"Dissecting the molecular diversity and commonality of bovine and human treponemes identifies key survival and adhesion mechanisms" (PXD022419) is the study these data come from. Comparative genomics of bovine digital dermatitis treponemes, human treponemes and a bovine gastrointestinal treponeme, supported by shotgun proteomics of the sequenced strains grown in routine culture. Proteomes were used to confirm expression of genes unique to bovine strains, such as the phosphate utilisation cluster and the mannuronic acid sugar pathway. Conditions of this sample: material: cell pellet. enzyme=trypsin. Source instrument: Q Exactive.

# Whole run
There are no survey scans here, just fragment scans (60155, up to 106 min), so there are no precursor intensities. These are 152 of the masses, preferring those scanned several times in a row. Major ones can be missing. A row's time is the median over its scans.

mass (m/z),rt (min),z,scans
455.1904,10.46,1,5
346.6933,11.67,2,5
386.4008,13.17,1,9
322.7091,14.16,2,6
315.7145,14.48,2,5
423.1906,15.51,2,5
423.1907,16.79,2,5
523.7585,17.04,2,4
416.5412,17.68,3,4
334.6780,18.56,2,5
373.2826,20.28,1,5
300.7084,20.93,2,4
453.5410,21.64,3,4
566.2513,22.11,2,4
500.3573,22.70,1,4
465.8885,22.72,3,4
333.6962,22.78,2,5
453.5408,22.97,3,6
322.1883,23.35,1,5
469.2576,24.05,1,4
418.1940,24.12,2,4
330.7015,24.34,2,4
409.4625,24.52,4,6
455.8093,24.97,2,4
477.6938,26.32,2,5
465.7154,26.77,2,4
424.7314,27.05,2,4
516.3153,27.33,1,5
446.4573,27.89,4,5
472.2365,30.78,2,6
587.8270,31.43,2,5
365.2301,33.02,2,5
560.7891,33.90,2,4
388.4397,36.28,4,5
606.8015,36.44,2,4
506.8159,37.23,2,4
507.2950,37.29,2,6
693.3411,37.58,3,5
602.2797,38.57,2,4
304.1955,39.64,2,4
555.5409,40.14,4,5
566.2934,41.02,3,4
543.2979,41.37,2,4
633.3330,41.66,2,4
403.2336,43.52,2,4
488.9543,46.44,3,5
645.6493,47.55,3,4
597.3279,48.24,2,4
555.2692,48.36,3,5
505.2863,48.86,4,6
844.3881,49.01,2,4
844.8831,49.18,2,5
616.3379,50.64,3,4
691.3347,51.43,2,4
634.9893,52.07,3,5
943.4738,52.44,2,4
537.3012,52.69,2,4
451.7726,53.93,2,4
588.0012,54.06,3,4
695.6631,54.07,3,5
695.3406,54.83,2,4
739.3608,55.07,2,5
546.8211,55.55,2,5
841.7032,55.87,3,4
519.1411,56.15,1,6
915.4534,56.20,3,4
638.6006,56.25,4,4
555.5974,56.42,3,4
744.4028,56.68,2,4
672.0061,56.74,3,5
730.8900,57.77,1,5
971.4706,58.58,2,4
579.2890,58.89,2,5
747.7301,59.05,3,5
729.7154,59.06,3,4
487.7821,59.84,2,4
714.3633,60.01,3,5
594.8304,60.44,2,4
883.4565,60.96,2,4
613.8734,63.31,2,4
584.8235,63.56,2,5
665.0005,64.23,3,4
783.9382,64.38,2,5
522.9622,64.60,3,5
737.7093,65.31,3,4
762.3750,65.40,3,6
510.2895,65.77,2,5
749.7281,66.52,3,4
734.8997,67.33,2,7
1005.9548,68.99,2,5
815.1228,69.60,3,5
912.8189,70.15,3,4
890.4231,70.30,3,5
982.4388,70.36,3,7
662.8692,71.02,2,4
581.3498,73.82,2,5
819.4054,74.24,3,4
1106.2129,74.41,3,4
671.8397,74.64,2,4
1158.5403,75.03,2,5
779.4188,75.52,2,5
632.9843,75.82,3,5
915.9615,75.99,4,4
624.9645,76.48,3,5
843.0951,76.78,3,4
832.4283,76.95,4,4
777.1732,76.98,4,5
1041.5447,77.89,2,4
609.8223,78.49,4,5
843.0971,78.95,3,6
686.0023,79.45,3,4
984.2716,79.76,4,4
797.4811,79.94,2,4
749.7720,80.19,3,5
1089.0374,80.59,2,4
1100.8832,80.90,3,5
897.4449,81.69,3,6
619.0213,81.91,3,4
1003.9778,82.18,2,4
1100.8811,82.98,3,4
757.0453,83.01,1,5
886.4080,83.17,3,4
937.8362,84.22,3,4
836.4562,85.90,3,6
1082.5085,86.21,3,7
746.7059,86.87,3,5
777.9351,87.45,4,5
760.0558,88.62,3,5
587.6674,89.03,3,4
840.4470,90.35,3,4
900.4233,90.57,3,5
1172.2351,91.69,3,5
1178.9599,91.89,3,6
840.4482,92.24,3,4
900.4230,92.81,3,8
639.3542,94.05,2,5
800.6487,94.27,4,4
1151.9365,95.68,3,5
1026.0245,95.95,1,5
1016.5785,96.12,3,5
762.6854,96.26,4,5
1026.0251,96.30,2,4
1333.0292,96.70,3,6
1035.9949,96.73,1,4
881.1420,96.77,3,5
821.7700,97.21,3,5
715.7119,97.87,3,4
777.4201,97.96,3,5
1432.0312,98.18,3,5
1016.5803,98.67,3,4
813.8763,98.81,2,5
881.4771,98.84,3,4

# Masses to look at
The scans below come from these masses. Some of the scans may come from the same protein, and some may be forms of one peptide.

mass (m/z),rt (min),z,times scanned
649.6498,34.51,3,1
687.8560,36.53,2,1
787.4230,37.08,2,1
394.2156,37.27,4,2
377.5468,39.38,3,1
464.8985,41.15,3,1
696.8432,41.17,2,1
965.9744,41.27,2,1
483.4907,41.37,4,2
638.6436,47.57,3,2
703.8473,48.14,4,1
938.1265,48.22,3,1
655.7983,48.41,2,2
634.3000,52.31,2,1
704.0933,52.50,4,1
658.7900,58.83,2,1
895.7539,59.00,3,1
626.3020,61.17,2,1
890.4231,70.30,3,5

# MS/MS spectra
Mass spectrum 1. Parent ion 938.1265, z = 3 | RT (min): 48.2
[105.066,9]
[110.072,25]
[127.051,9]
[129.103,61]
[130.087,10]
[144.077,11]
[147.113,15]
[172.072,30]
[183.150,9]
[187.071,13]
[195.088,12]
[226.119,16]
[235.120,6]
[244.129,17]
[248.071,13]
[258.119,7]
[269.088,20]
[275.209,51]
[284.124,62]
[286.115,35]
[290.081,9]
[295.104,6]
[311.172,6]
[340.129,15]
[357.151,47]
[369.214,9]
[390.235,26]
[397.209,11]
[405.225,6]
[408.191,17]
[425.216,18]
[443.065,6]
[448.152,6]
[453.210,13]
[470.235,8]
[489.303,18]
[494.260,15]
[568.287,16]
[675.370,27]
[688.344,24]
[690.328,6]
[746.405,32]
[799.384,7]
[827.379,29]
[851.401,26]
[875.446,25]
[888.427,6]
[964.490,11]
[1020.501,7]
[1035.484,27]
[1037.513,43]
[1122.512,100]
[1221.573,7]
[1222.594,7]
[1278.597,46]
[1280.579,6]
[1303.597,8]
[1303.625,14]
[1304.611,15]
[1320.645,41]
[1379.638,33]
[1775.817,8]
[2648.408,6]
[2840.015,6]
Top candidate: NGNALYGHPLPADITGVSC(+57.02)EAGEVDKK
ID confidence: near certain
Marked peaks: 110.072 imm H, 129.103 y1-H2O, 130.087 y1-NH3, 144.077 a2, 147.113 y1, 172.072 b2, 187.071 internal AD, 195.088 internal GH, 235.120 internal HP, 244.129 internal DK, 248.071 internal SC(+57.02), 258.119 a3, 269.088 b3-NH3, 275.209 y2, 284.124 internal PAD, 286.115 b3, 290.081 internal C(+57.02)E, 340.129 b4-NH3, 357.151 b4, 390.235 y3, 397.209 internal LPAD, 405.225 internal GHPL, 448.152 internal SC(+57.02)EA, 453.210 b5-NH3, 470.235 b5, 489.303 y4, 494.260 internal PLPAD, 675.370 y6, 690.328 b7, 746.405 y7, 799.384 a8, 827.379 b8, 875.446 y8, 888.427 y17^2+, 1020.501 b10-NH3, 1035.484 y9, 1037.513 b10, 1122.512 y10, 1221.573 y11, 1278.597 y12, 1303.597 b13-NH3, 1320.645 b13, 1379.638 y13

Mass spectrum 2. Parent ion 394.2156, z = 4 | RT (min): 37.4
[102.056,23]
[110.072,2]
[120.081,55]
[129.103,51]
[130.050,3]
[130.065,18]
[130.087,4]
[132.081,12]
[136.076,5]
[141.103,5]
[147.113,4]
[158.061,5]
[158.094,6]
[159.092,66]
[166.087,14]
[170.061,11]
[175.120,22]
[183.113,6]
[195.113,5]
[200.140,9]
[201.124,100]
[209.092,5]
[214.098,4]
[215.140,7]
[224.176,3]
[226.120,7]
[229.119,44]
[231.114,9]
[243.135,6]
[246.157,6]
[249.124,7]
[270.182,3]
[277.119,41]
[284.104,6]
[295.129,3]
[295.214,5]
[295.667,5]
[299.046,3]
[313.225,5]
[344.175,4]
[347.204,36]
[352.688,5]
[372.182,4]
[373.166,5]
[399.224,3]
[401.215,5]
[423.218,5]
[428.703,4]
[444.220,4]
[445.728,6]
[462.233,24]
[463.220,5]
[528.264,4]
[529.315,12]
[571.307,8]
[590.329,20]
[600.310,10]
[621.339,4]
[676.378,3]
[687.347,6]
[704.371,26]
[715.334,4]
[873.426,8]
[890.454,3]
Top candidate: AKLEELWNKDTAR
ID confidence: near certain
Marked peaks: 102.056 imm E, 158.094 y1-NH3, 159.092 imm W, 175.120 y1, 183.113 b2-NH3, 200.140 b2, 246.157 y2, 295.214 b3-H2O, 295.667 y5^2+, 313.225 b3, 344.175 y6-NH3^2+, 347.204 y3, 352.688 y6^2+, 444.220 y4-H2O, 445.728 y7^2+, 462.233 y4, 571.307 b5, 590.329 y5, 687.347 y6-NH3, 704.371 y6, 873.426 y7-NH3, 890.454 y7

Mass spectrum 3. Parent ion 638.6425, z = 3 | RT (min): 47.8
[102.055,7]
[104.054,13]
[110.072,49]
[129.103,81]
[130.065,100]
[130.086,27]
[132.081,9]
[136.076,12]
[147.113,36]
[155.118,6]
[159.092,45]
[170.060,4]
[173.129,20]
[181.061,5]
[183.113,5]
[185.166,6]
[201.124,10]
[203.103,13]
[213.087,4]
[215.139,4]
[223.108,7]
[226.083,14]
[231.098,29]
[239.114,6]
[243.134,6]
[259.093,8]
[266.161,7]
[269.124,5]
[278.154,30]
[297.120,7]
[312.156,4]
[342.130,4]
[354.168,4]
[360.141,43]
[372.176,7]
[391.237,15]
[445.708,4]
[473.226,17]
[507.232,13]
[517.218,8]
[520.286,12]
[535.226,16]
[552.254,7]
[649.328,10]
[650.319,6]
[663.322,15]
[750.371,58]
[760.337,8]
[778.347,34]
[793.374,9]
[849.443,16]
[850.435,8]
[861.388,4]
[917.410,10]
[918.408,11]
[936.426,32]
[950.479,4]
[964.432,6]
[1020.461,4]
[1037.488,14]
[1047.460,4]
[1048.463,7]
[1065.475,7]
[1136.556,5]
Top candidate: (-17.03)-QNATHKDWTVTEELMK
ID confidence: near certain
Marked peaks: 102.055 imm E, 104.054 imm M, 110.072 imm H, 129.103 y1-H2O, 130.086 y1-NH3, 147.113 y1, 159.092 imm W, 173.129 internal TV-CO, 183.113 internal TV-H2O, 201.124 internal TV, 203.103 internal TE-CO, 213.087 internal TE-H2O, 215.139 internal EL-CO, 226.083 b2, 231.098 internal TE, 239.114 internal TH, 243.134 internal EL, 259.093 internal EE, 266.161 internal HK, 269.124 a3, 278.154 y2, 297.120 b3, 342.130 internal TEE-H2O, 354.168 internal EEL-H2O, 360.141 internal TEE, 372.176 internal EEL, 391.237 y3, 473.226 internal TEEL, 507.232 a5, 517.218 b5-H2O, 520.286 y4, 535.226 b5, 649.328 y5, 663.322 b6, 750.371 y6, 760.337 b7-H2O, 778.347 b7, 849.443 y7, 950.479 y8, 964.432 b8, 1037.488 a9, 1047.460 b9-H2O, 1048.463 b9-NH3, 1065.475 b9, 1136.556 y9

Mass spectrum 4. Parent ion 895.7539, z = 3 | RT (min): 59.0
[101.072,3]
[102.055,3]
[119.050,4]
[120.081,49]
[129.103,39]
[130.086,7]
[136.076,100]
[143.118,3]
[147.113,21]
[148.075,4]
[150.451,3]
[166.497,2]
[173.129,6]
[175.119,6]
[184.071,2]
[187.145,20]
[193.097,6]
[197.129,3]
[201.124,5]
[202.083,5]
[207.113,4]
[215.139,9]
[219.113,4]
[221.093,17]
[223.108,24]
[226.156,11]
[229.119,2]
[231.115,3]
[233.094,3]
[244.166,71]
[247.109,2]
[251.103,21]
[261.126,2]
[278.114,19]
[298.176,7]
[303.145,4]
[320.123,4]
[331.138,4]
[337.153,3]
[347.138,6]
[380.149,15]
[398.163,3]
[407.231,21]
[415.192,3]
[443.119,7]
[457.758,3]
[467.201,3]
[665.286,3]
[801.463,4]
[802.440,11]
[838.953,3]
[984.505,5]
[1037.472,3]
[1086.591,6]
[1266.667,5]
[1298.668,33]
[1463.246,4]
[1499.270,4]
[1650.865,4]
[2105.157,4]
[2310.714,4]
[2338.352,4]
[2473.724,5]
Top candidate: YGGSFTISNSM(+15.99)EEAFKDADIVYPK
ID confidence: very likely
Marked peaks: 102.055 imm E, 120.081 imm F, 129.103 y1-H2O, 130.086 y1-NH3, 136.076 imm Y, 147.113 y1, 173.129 internal IS-CO, 184.071 internal SN-H2O, 187.145 internal TI-CO, 193.097 a2, 197.129 internal TI-H2O, 201.124 internal IS, 202.083 internal SN, 215.139 internal TI, 219.113 internal AF, 221.093 b2, 226.156 y2-H2O, 229.119 internal DI, 244.166 y2, 261.126 internal YP, 278.114 b3, 347.138 b4-H2O, 407.231 y3, 1266.667 y11

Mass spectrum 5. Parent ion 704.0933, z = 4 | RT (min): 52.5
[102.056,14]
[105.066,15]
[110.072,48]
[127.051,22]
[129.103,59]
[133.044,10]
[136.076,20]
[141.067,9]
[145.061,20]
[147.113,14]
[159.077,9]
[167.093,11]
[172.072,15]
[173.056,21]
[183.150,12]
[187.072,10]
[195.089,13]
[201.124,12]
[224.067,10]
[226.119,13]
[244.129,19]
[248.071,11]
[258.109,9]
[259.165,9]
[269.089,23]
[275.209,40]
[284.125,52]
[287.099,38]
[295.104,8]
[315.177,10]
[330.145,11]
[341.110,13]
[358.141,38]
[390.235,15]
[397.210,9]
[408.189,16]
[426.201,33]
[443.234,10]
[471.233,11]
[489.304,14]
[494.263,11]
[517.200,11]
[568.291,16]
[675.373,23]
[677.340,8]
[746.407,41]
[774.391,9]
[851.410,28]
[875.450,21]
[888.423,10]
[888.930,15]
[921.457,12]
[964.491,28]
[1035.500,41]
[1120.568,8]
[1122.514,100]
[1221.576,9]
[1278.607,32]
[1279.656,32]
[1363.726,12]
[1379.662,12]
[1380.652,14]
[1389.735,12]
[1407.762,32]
Against scan 1, the neutral mass is about 0.99 Da heavier. Shared peaks include scan 1's y6, y7, y8, y10, y11, y12, y13 and y17^2+. Shifted by that mass: scan 1's b2 to 173.056, b3 to 287.099, b4 to 358.141.
Top candidate: N(+0.98)GNALYGHPLPADITGVSC(+57.02)EAGEVDKK
ID confidence: likely
Not ruled out: NGN(+0.98)ALYGHPLPADITGVSC(+57.02)EAGEVDKK - long shot
Positional isomers that this scan does not fully resolve.
Marked peaks (top candidate): 102.056 imm E, 110.072 imm H, 129.103 y1-H2O, 133.044 imm C(cam), 136.076 imm Y, 141.067 internal TG-H2O, 145.061 a2, 147.113 y1, 159.077 internal TG, 167.093 internal GH-CO, 172.072 internal GN, 173.056 b2, 187.072 internal AD, 195.089 internal GH, 244.129 internal DK, 248.071 internal SC(+57.02), 258.109 internal EAG, 269.089 b3-H2O, 275.209 y2, 284.125 internal PAD, 287.099 b3, 330.145 a4, 341.110 b4-NH3, 358.141 b4, 390.235 y3, 397.210 internal LPAD, 471.233 internal LYGH, 489.304 y4, 494.263 internal PLPAD, 568.291 b11^2+, 675.373 y6, 746.407 y7, 875.450 y8, 888.423 y17^2+, 888.930 y17^2+ isotope, 1122.514 y10, 1221.576 y11, 1278.607 y12, 1379.662 y13

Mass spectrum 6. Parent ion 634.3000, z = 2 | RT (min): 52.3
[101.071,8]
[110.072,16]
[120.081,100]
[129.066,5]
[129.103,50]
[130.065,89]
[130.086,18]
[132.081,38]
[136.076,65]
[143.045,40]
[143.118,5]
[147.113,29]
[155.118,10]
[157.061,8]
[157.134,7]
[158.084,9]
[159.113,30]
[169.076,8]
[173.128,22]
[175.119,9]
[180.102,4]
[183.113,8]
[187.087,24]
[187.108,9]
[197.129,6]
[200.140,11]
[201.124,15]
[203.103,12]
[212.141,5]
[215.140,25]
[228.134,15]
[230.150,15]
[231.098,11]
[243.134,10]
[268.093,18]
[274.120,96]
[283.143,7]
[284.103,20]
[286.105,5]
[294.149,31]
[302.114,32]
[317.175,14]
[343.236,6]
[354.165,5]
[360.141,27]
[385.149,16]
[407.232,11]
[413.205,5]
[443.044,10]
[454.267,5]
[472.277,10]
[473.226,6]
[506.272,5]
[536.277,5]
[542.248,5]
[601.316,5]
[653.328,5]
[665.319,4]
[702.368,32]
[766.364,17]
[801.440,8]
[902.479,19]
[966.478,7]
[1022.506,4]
Top candidate: DWTVTEELM(+15.99)K
ID confidence: near certain
Marked peaks: 129.103 y1-H2O, 130.086 y1-NH3, 147.113 y1, 230.150 y2-CH4SO, 274.120 a2, 284.103 b2-H2O, 294.149 y2, 302.114 b2, 343.236 y3-CH4SO, 360.141 internal TEE, 385.149 b3-H2O, 407.232 y3, 472.277 y4-CH4SO, 473.226 internal TEEL, 536.277 y4, 601.316 y5-CH4SO, 665.319 y5, 702.368 y6-CH4SO, 766.364 y6, 801.440 y7-CH4SO, 902.479 y8-CH4SO, 966.478 y8

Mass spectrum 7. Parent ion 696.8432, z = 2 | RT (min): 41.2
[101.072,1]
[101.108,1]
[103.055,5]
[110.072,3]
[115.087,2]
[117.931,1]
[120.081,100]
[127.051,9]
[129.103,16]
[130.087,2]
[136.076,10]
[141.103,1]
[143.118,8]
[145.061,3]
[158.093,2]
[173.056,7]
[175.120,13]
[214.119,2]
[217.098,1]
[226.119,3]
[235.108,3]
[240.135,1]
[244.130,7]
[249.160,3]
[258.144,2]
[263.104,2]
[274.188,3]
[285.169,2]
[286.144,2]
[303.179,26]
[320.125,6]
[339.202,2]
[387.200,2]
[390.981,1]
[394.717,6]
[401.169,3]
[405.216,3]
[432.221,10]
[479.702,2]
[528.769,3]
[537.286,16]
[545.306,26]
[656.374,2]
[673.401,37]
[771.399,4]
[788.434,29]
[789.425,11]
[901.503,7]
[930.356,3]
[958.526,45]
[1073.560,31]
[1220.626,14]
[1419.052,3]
Top candidate: GDFDGIDKLEQR
ID confidence: near certain
Marked peaks: 101.072 imm Q, 101.108 imm K, 120.081 imm F, 145.061 a2, 158.093 y1-NH3, 173.056 b2, 175.120 y1, 235.108 internal DF-CO, 244.130 internal DK, 263.104 internal DF, 285.169 y2-H2O, 303.179 y2, 320.125 b3, 394.717 y6^2+, 401.169 internal DGID, 432.221 y3, 528.769 y9-NH3^2+, 537.286 y9^2+, 545.306 y4, 656.374 y5-NH3, 673.401 y5, 771.399 y6-NH3, 788.434 y6, 958.526 y8, 1073.560 y9, 1220.626 y10

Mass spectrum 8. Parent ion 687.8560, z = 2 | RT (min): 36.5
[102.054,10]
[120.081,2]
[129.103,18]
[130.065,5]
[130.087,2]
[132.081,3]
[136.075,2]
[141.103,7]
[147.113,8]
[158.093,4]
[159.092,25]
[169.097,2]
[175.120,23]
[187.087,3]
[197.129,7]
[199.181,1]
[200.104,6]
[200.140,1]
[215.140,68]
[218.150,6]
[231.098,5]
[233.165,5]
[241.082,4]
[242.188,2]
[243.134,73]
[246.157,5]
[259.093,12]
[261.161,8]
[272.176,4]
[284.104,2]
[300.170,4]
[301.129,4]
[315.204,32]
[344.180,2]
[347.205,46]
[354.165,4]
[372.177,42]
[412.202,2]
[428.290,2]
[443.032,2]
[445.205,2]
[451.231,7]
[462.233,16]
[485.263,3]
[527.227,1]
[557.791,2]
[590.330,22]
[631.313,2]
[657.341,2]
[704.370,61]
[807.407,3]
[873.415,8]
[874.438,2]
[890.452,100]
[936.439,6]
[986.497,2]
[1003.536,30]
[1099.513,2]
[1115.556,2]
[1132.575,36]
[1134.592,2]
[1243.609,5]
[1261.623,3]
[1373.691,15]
Relative to scan 2, this peptide measures about 199.14 Da lighter. The peaks in common include scan 2's y1, y2, y3, y4, y5, y6 and y7. Moved by the same mass: scan 2's b5 to 372.177 (b3 here).
Top candidate: LEELWNKDTAR
ID confidence: near certain
Marked peaks: 102.054 imm E, 158.093 y1-NH3, 159.092 imm W, 175.120 y1, 215.140 a2, 231.098 internal EE-CO, 241.082 internal EE-H2O, 243.134 b2, 246.157 y2, 259.093 internal EE, 272.176 internal LW-CO, 300.170 internal LW, 301.129 internal WN, 344.180 a3, 347.205 y3, 354.165 b3-H2O, 372.177 b3, 445.205 y4-NH3, 462.233 y4, 485.263 b4, 557.791 y9-H2O^2+, 590.330 y5, 631.313 y10^2+, 704.370 y6, 873.415 y7-NH3, 890.452 y7, 1003.536 y8, 1115.556 y9-NH3, 1132.575 y9, 1243.609 y10-H2O, 1261.623 y10

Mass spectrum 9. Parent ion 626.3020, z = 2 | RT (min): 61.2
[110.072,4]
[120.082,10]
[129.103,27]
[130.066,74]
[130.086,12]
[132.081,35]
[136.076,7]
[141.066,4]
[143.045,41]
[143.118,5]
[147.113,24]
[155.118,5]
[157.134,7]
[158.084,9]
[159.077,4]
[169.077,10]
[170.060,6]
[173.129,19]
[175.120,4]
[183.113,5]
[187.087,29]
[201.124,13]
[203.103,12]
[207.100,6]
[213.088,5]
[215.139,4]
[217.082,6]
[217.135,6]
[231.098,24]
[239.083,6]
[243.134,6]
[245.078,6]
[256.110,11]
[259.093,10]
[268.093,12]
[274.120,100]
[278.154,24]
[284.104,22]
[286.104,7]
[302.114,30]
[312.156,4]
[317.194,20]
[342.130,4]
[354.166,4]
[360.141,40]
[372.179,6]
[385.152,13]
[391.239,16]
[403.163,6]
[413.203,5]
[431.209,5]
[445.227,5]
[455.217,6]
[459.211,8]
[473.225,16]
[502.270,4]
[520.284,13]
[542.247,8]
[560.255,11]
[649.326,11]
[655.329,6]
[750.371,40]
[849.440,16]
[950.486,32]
Against scan 6, this peptide measures about 16.00 Da lighter. The peaks in common include that scan's b2 and y1. Moved by the same mass: that scan's y2 to 278.154, y3 to 391.239, y4 to 520.284, y5 to 649.326, y6 to 750.371.
Top candidate: DWTVTEELMK
ID confidence: near certain
Marked peaks: 129.103 y1-H2O, 130.086 y1-NH3, 147.113 y1, 274.120 a2, 278.154 y2, 284.104 b2-H2O, 302.114 b2, 342.130 internal TEE-H2O, 354.166 internal EEL-H2O, 360.141 internal TEE, 372.179 internal EEL, 385.152 b3-H2O, 391.239 y3, 403.163 b3, 459.211 internal VTEE, 473.225 internal TEEL, 502.270 y4-H2O, 520.284 y4, 649.326 y5, 750.371 y6, 849.440 y7, 950.486 y8

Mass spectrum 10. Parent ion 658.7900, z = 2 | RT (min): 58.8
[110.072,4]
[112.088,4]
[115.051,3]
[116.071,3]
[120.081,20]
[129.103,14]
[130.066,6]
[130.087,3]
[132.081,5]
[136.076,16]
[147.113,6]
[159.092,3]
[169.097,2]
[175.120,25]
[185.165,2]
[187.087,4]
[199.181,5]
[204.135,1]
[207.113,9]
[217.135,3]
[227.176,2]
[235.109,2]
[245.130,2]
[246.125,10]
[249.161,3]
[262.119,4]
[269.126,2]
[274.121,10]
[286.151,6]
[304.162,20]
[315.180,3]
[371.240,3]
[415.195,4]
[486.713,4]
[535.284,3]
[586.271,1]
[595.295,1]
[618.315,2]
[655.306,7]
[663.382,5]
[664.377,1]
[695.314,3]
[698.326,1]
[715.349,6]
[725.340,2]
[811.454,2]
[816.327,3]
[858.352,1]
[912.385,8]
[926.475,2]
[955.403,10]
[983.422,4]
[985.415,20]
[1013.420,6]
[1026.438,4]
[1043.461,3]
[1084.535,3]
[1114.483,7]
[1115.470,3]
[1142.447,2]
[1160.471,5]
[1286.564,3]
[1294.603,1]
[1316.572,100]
Top candidate: SWAPFAAMEER and a sodium ion in place of a proton (+21.982 Da), position not fixed by the fragments
ID confidence: long shot
Marked peaks: 112.088 imm R-NH3, 120.081 imm F, 159.092 imm W, 175.120 y1, 246.125 a2, 274.121 b2, 286.151 y2-H2O, 304.162 y2, 486.713 y8^2+, 858.352 y7-NH3, 955.403 y8-NH3, 1013.420 b9, 1026.438 y9-NH3, 1043.461 y9, 1316.572 p

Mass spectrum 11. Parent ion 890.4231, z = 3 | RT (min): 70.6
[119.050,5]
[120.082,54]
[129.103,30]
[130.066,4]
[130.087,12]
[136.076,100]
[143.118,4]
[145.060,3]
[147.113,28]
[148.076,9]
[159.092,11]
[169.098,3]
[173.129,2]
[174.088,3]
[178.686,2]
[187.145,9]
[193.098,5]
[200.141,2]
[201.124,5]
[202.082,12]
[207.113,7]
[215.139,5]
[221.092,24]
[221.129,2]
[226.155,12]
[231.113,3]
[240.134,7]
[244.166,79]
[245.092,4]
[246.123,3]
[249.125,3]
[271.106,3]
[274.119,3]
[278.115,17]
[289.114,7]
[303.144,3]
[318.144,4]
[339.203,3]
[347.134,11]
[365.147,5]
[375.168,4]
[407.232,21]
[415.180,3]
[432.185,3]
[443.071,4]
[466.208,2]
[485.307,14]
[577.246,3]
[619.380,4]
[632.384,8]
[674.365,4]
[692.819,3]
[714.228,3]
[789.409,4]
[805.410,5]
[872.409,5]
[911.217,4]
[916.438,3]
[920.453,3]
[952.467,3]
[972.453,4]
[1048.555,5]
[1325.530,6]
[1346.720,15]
Compared with scan 4, this peptide measures about 15.99 Da lighter. The peaks in common include scan 4's b2, b3, y1, y2 and y3.
Top candidate: YGGSFTISNSMEEAFKDADIVYPK
ID confidence: very likely
Marked peaks: 120.082 imm F, 129.103 y1-H2O, 130.087 y1-NH3, 136.076 imm Y, 145.060 internal GS, 147.113 y1, 173.129 internal IS-CO, 174.088 internal SN-CO, 187.145 internal TI-CO, 193.098 a2, 201.124 internal IS, 202.082 internal SN, 215.139 internal TI, 221.092 b2, 221.129 internal FT-CO, 226.155 y2-H2O, 231.113 internal FT-H2O, 244.166 y2, 249.125 internal FT, 271.106 internal SNS-H2O, 278.115 b3, 289.114 internal SNS, 347.134 b4-H2O, 365.147 b4, 407.232 y3, 415.180 internal DADI, 619.380 y5, 972.453 y17^2+

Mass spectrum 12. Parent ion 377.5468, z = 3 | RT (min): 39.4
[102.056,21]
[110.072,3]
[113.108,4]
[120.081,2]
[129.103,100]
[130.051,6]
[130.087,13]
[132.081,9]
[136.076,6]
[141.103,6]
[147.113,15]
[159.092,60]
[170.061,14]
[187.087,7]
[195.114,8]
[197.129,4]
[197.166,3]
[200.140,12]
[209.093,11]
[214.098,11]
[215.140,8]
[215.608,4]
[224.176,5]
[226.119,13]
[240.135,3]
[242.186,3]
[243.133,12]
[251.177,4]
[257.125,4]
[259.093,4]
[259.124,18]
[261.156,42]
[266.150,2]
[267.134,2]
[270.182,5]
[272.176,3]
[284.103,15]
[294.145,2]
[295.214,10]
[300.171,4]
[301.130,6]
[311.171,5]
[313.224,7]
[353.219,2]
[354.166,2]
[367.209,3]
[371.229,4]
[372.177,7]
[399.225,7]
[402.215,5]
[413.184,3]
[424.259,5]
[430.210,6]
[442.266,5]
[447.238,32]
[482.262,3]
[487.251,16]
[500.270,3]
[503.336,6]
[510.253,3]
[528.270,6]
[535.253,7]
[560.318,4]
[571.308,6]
Compared with scan 2, the neutral mass is about 443.21 Da lighter. The peaks in common include that scan's b2, b3 and b5. Moved by the same mass: that scan's y5 to 147.113 (y1 here), y6 to 261.156 (y2 here), y7 to 447.238 (y3 here).
Top candidate: AKLEELWNK
ID confidence: near certain
Marked peaks: 102.056 imm E, 129.103 y1-H2O, 130.087 y1-NH3, 147.113 y1, 159.092 imm W, 200.140 b2, 215.608 y3-NH3^2+, 261.156 y2, 295.214 b3-H2O, 311.171 y7^3+, 313.224 b3, 353.219 internal KLE-H2O, 354.166 internal LEE-H2O, 371.229 internal KLE, 372.177 internal LEE, 424.259 b4-H2O, 430.210 y3-NH3, 442.266 b4, 447.238 y3, 500.270 internal KLEE, 560.318 y4, 571.308 b5

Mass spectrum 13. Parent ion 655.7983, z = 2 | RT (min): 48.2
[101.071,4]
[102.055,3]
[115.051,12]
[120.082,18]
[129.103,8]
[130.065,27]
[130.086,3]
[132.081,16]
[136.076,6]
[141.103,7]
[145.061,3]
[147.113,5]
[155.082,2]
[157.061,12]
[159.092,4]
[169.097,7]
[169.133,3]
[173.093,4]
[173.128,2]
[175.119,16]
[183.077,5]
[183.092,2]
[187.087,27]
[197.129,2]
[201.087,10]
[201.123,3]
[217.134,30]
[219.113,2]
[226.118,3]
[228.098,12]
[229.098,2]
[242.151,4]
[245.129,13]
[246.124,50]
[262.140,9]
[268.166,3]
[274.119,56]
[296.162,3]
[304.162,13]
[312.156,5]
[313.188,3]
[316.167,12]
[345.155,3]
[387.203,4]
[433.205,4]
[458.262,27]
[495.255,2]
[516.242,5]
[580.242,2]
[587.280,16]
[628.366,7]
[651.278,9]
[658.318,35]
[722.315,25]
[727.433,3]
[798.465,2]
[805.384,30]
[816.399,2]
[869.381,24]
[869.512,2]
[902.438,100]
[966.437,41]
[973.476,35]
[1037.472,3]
Top candidate: SWAPFAAM(+15.99)EER
ID confidence: near certain
Marked peaks: 102.055 imm E, 120.082 imm F, 159.092 imm W, 175.119 y1, 246.124 a2, 274.119 b2, 304.162 y2, 316.167 internal APF, 345.155 b3, 387.203 internal APFA, 433.205 y3, 516.242 y4-CH4SO, 580.242 y4, 587.280 y5-CH4SO, 651.278 y5, 658.318 y6-CH4SO, 722.315 y6, 805.384 y7-CH4SO, 869.381 y7, 902.438 y8-CH4SO, 966.437 y8, 973.476 y9-CH4SO, 1037.472 y9

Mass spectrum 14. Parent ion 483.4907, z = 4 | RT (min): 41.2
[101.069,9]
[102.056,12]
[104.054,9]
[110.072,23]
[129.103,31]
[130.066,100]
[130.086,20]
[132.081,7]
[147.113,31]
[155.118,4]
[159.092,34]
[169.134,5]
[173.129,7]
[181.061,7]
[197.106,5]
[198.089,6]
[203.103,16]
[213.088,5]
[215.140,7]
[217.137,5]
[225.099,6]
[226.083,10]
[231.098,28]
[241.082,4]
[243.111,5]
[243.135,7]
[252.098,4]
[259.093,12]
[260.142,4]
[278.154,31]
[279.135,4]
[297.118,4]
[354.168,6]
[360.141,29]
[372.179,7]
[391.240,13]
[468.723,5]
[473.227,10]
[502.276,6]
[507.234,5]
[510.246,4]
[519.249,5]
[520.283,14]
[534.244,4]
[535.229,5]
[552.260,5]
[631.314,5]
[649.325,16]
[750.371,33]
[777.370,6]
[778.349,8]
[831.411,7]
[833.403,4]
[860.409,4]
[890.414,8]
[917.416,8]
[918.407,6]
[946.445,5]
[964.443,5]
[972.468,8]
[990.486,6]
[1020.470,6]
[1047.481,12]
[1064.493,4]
Against scan 3, the neutral mass is about 17.03 Da heavier. The peaks in common include scan 3's y1, y2, y3, y4, y5 and y6. Moved by the same mass: that scan's b2 to 243.111, b5 to 552.260.
Top candidate: QNATHKDWTVTEELMK
ID confidence: near certain
Marked peaks: 101.069 a1, 102.056 imm E, 104.054 imm M, 110.072 imm H, 129.103 y1-H2O, 130.086 y1-NH3, 147.113 y1, 159.092 imm W, 203.103 internal TE-CO, 213.088 internal TE-H2O, 215.140 internal EL-CO, 225.099 b2-H2O, 226.083 b2-NH3, 231.098 internal TE, 241.082 internal EE-H2O, 243.111 b2, 243.135 internal EL, 259.093 internal EE, 260.142 y2-H2O, 278.154 y2, 297.118 b3-NH3, 354.168 internal EEL-H2O, 360.141 internal TEE, 372.179 internal EEL, 391.240 y3, 473.227 internal TEEL, 502.276 y4-H2O, 520.283 y4, 534.244 b5-H2O, 535.229 b5-NH3, 552.260 b5, 631.314 y5-H2O, 649.325 y5, 750.371 y6, 777.370 b7-H2O, 778.349 b7-NH3, 964.443 b8-NH3, 1064.493 b9-H2O

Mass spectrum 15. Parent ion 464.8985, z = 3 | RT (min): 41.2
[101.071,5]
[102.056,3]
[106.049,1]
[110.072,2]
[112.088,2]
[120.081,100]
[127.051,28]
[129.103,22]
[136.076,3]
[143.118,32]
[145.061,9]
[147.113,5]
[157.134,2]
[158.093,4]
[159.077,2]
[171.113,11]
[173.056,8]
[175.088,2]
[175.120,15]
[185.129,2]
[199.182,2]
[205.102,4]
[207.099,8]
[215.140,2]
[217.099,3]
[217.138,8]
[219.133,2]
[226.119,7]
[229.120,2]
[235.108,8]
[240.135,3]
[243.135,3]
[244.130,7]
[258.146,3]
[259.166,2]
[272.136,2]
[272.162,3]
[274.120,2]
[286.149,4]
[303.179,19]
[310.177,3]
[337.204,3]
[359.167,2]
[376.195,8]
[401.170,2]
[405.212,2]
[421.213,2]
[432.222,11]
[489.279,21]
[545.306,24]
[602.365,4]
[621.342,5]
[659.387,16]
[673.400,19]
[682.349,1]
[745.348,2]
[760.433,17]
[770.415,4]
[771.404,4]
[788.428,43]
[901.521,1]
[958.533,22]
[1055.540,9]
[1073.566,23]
The same neutral mass as scan 7, at another charge and at about the same time. Recurring here: that scan's y1, y2, y3, y4, y5, y6, y8 and y9.
Top candidate: GDFDGIDKLEQR
ID confidence: near certain
Marked peaks: 101.071 imm Q, 102.056 imm E, 112.088 imm R-NH3, 120.081 imm F, 145.061 a2, 158.093 y1-NH3, 173.056 b2, 175.120 y1, 215.140 internal LE-CO, 229.120 internal ID, 243.135 internal LE, 244.130 internal DK, 286.149 y2-NH3, 303.179 y2, 337.204 y5^2+, 401.170 internal DGID, 432.222 y3, 545.306 y4, 673.400 y5, 770.415 y6-H2O, 771.404 y6-NH3, 788.428 y6, 901.521 y7, 958.533 y8, 1073.566 y9
Another precursor seems to contribute: GITGILSNR, charge 2, m/z 465.77; its peaks: 171.113 b2, 272.162 b3, 376.195 y3, 489.279 y4, 602.365 y5, 659.387 y6, 760.433 y7

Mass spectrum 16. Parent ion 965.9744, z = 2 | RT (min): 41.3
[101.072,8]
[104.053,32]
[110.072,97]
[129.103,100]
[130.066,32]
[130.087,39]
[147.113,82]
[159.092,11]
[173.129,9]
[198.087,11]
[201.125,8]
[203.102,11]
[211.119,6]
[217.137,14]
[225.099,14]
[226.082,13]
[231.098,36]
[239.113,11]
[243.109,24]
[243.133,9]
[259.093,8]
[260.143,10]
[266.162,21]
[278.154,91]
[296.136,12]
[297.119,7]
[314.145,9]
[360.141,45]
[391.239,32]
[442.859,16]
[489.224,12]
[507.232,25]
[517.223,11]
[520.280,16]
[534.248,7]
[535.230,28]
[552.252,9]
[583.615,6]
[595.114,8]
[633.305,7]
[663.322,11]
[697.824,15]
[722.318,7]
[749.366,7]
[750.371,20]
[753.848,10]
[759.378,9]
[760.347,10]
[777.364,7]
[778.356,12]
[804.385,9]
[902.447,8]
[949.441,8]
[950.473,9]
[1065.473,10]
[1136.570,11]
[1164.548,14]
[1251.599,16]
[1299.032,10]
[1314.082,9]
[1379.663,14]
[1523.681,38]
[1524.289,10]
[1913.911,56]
Same neutral mass as scan 14, in a different charge state and at about the same time. The peaks in common include scan 14's b2, b5, y1, y2, y3, y4 and y6.
Top candidate: QNATHKDWTVTEELMK
ID confidence: near certain
Marked peaks: 101.072 a1, 104.053 imm M, 110.072 imm H, 129.103 y1-H2O, 130.087 y1-NH3, 147.113 y1, 159.092 imm W, 173.129 internal TV-CO, 201.125 internal TV, 203.102 internal TE-CO, 211.119 internal TH-CO, 225.099 b2-H2O, 226.082 b2-NH3, 231.098 internal TE, 239.113 internal TH, 243.109 b2, 243.133 internal EL, 259.093 internal EE, 260.143 y2-H2O, 266.162 internal HK, 278.154 y2, 296.136 b3-H2O, 297.119 b3-NH3, 314.145 b3, 360.141 internal TEE, 391.239 y3, 520.280 y4, 534.248 b5-H2O, 535.230 b5-NH3, 552.252 b5, 633.305 b11-NH3^2+, 663.322 b6-NH3, 697.824 b12-NH3^2+, 750.371 y6, 777.364 b7-H2O, 778.356 b7-NH3, 950.473 y8, 1065.473 b9-NH3, 1136.570 y9, 1164.548 b10-NH3, 1251.599 y10, 1523.681 b13-NH3

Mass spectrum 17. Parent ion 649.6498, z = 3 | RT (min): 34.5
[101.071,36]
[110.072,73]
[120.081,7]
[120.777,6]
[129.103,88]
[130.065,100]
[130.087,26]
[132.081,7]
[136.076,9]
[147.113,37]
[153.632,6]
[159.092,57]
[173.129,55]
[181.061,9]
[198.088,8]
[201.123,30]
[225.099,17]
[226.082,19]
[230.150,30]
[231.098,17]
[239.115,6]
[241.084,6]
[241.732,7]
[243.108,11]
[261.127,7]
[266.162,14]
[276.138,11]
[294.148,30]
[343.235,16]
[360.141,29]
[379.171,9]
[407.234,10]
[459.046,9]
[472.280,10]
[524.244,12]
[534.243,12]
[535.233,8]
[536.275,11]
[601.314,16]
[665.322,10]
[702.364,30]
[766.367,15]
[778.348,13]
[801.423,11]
Relative to scan 16, this peptide measures about 15.99 Da heavier. The peaks in common include scan 16's b2 and y1. Moved by the same mass: scan 16's y2 to 294.148, y3 to 407.234, y4 to 536.275, y6 to 766.367.
Top candidate: QNATHKDWTVTEELM(+15.99)K
ID confidence: very likely
Marked peaks: 101.071 a1, 110.072 imm H, 129.103 y1-H2O, 130.087 y1-NH3, 147.113 y1, 159.092 imm W, 173.129 internal TV-CO, 201.123 internal TV, 225.099 b2-H2O, 226.082 b2-NH3, 230.150 y2-CH4SO, 231.098 internal TE, 239.115 internal TH, 243.108 b2, 261.127 internal LM(+15.99), 266.162 internal HK, 276.138 y2-H2O, 294.148 y2, 343.235 y3-CH4SO, 360.141 internal TEE, 407.234 y3, 472.280 y4-CH4SO, 534.243 b5-H2O, 535.233 b5-NH3, 536.275 y4, 665.322 y5, 702.364 y6-CH4SO, 766.367 y6, 778.348 b7-NH3

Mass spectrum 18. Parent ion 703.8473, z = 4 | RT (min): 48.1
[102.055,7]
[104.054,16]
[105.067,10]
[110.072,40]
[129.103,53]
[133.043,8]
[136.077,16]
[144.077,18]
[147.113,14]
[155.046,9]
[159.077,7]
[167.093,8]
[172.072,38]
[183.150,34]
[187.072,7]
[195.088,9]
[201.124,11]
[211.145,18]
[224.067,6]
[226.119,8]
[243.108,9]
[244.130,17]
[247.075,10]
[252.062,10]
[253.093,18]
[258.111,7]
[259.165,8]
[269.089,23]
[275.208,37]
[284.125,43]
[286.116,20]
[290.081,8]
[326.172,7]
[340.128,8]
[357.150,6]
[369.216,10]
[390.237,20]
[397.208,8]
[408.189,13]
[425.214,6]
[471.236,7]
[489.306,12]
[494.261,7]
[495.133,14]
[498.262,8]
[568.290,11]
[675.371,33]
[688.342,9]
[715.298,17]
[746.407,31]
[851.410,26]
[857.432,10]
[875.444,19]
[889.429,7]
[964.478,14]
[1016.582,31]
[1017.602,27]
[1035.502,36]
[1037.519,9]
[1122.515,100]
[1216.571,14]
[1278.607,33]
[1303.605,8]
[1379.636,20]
The same neutral mass as scan 1, at another charge and at about the same time. Recurring here: that scan's y3, y4, y6, y7, y8, y10, y12 and y13.
Top candidate: NGNALYGHPLPADITGVSC(+57.02)EAGEVDKK
ID confidence: near certain
Marked peaks: 102.055 imm E, 110.072 imm H, 129.103 y1-H2O, 133.043 imm C(cam), 136.077 imm Y, 144.077 a2, 147.113 y1, 155.046 b2-NH3, 159.077 internal TG, 167.093 internal GH-CO, 172.072 b2, 183.150 internal PL-CO, 187.072 internal AD, 195.088 internal GH, 211.145 internal PL, 243.108 internal GNA, 244.130 internal DK, 258.111 internal EAG, 269.089 b3-NH3, 275.208 y2, 284.125 internal PAD, 286.116 b3, 290.081 internal C(+57.02)E, 340.128 b4-NH3, 357.150 b4, 390.237 y3, 397.208 internal LPAD, 471.236 internal LYGH, 489.306 y4, 494.261 internal PLPAD, 675.371 y6, 746.407 y7, 857.432 y8-H2O, 875.444 y8, 889.429 b26^3+, 1037.519 b10, 1122.515 y10, 1278.607 y12, 1303.605 b13-NH3, 1379.636 y13

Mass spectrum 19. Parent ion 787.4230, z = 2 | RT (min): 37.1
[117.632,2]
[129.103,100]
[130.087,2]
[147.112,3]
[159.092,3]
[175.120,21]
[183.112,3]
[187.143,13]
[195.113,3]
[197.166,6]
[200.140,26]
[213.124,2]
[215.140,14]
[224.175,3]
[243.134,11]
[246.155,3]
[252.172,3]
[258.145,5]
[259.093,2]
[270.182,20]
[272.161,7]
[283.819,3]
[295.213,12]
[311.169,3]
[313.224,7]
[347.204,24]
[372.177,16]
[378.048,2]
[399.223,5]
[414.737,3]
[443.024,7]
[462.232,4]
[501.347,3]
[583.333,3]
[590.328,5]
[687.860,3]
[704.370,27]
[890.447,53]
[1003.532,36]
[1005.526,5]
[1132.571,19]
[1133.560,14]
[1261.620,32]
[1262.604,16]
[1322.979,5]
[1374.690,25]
Same neutral mass as scan 2, at another charge and at about the same time. Recurring here: scan 2's b3, y1, y2, y3, y4, y5, y6 and y7.
Top candidate: AKLEELWNKDTAR
ID confidence: near certain
Marked peaks: 159.092 imm W, 175.120 y1, 183.112 b2-NH3, 200.140 b2, 215.140 internal LE-CO, 243.134 internal LE, 246.155 y2, 259.093 internal EE, 295.213 b3-H2O, 313.224 b3, 347.204 y3, 372.177 internal LEE, 462.232 y4, 590.328 y5, 687.860 y11^2+, 704.370 y6, 890.447 y7, 1003.532 y8, 1132.571 y9, 1261.620 y10, 1374.690 y11

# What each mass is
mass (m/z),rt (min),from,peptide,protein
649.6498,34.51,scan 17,QNATHKDWTVTEELM(+15.99)K,ygeW
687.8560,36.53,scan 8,LEELWNKDTAR,ygeW
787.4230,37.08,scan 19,AKLEELWNKDTAR,ygeW
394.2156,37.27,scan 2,AKLEELWNKDTAR,ygeW
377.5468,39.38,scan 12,AKLEELWNK,ygeW
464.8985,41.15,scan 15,GDFDGIDKLEQR,ygeW
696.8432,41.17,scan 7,GDFDGIDKLEQR,ygeW
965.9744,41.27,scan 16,QNATHKDWTVTEELMK,ygeW
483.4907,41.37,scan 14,QNATHKDWTVTEELMK,ygeW
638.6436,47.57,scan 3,(-17.03)-QNATHKDWTVTEELMK,ygeW
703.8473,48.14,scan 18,NGNALYGHPLPADITGVSC(+57.02)EAGEVDKK,ygeW
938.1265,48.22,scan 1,NGNALYGHPLPADITGVSC(+57.02)EAGEVDKK,ygeW
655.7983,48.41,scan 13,SWAPFAAM(+15.99)EER,ygeW
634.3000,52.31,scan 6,DWTVTEELM(+15.99)K,ygeW
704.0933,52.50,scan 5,N(+0.98)GNALYGHPLPADITGVSC(+57.02)EAGEVDKK (site uncertain),ygeW
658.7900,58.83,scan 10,SWAPFAAMEER with a sodium ion in place of a proton (+21.982 Da) (unlocalised) (only a guess),"ygeW, if the peptide is right"
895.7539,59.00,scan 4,YGGSFTISNSM(+15.99)EEAFKDADIVYPK,ygeW
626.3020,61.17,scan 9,DWTVTEELMK,ygeW
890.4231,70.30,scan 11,YGGSFTISNSMEEAFKDADIVYPK,ygeW

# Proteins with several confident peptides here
- Scans 1, 2, 3, 4, 5, 6, 7, 8, 9, 11, 12, 13, 14, 15, 16, 17, 18 and 19: 9 peptides of Knotted carbamoyltransferase YgeW (ygeW, A0A0B7GWW4, Treponema phagedenis). These scans cover residues 246-280, 287-298, 302-317, 321-347 and 381-393 of its 397 residues. Scan 10 may belong here too.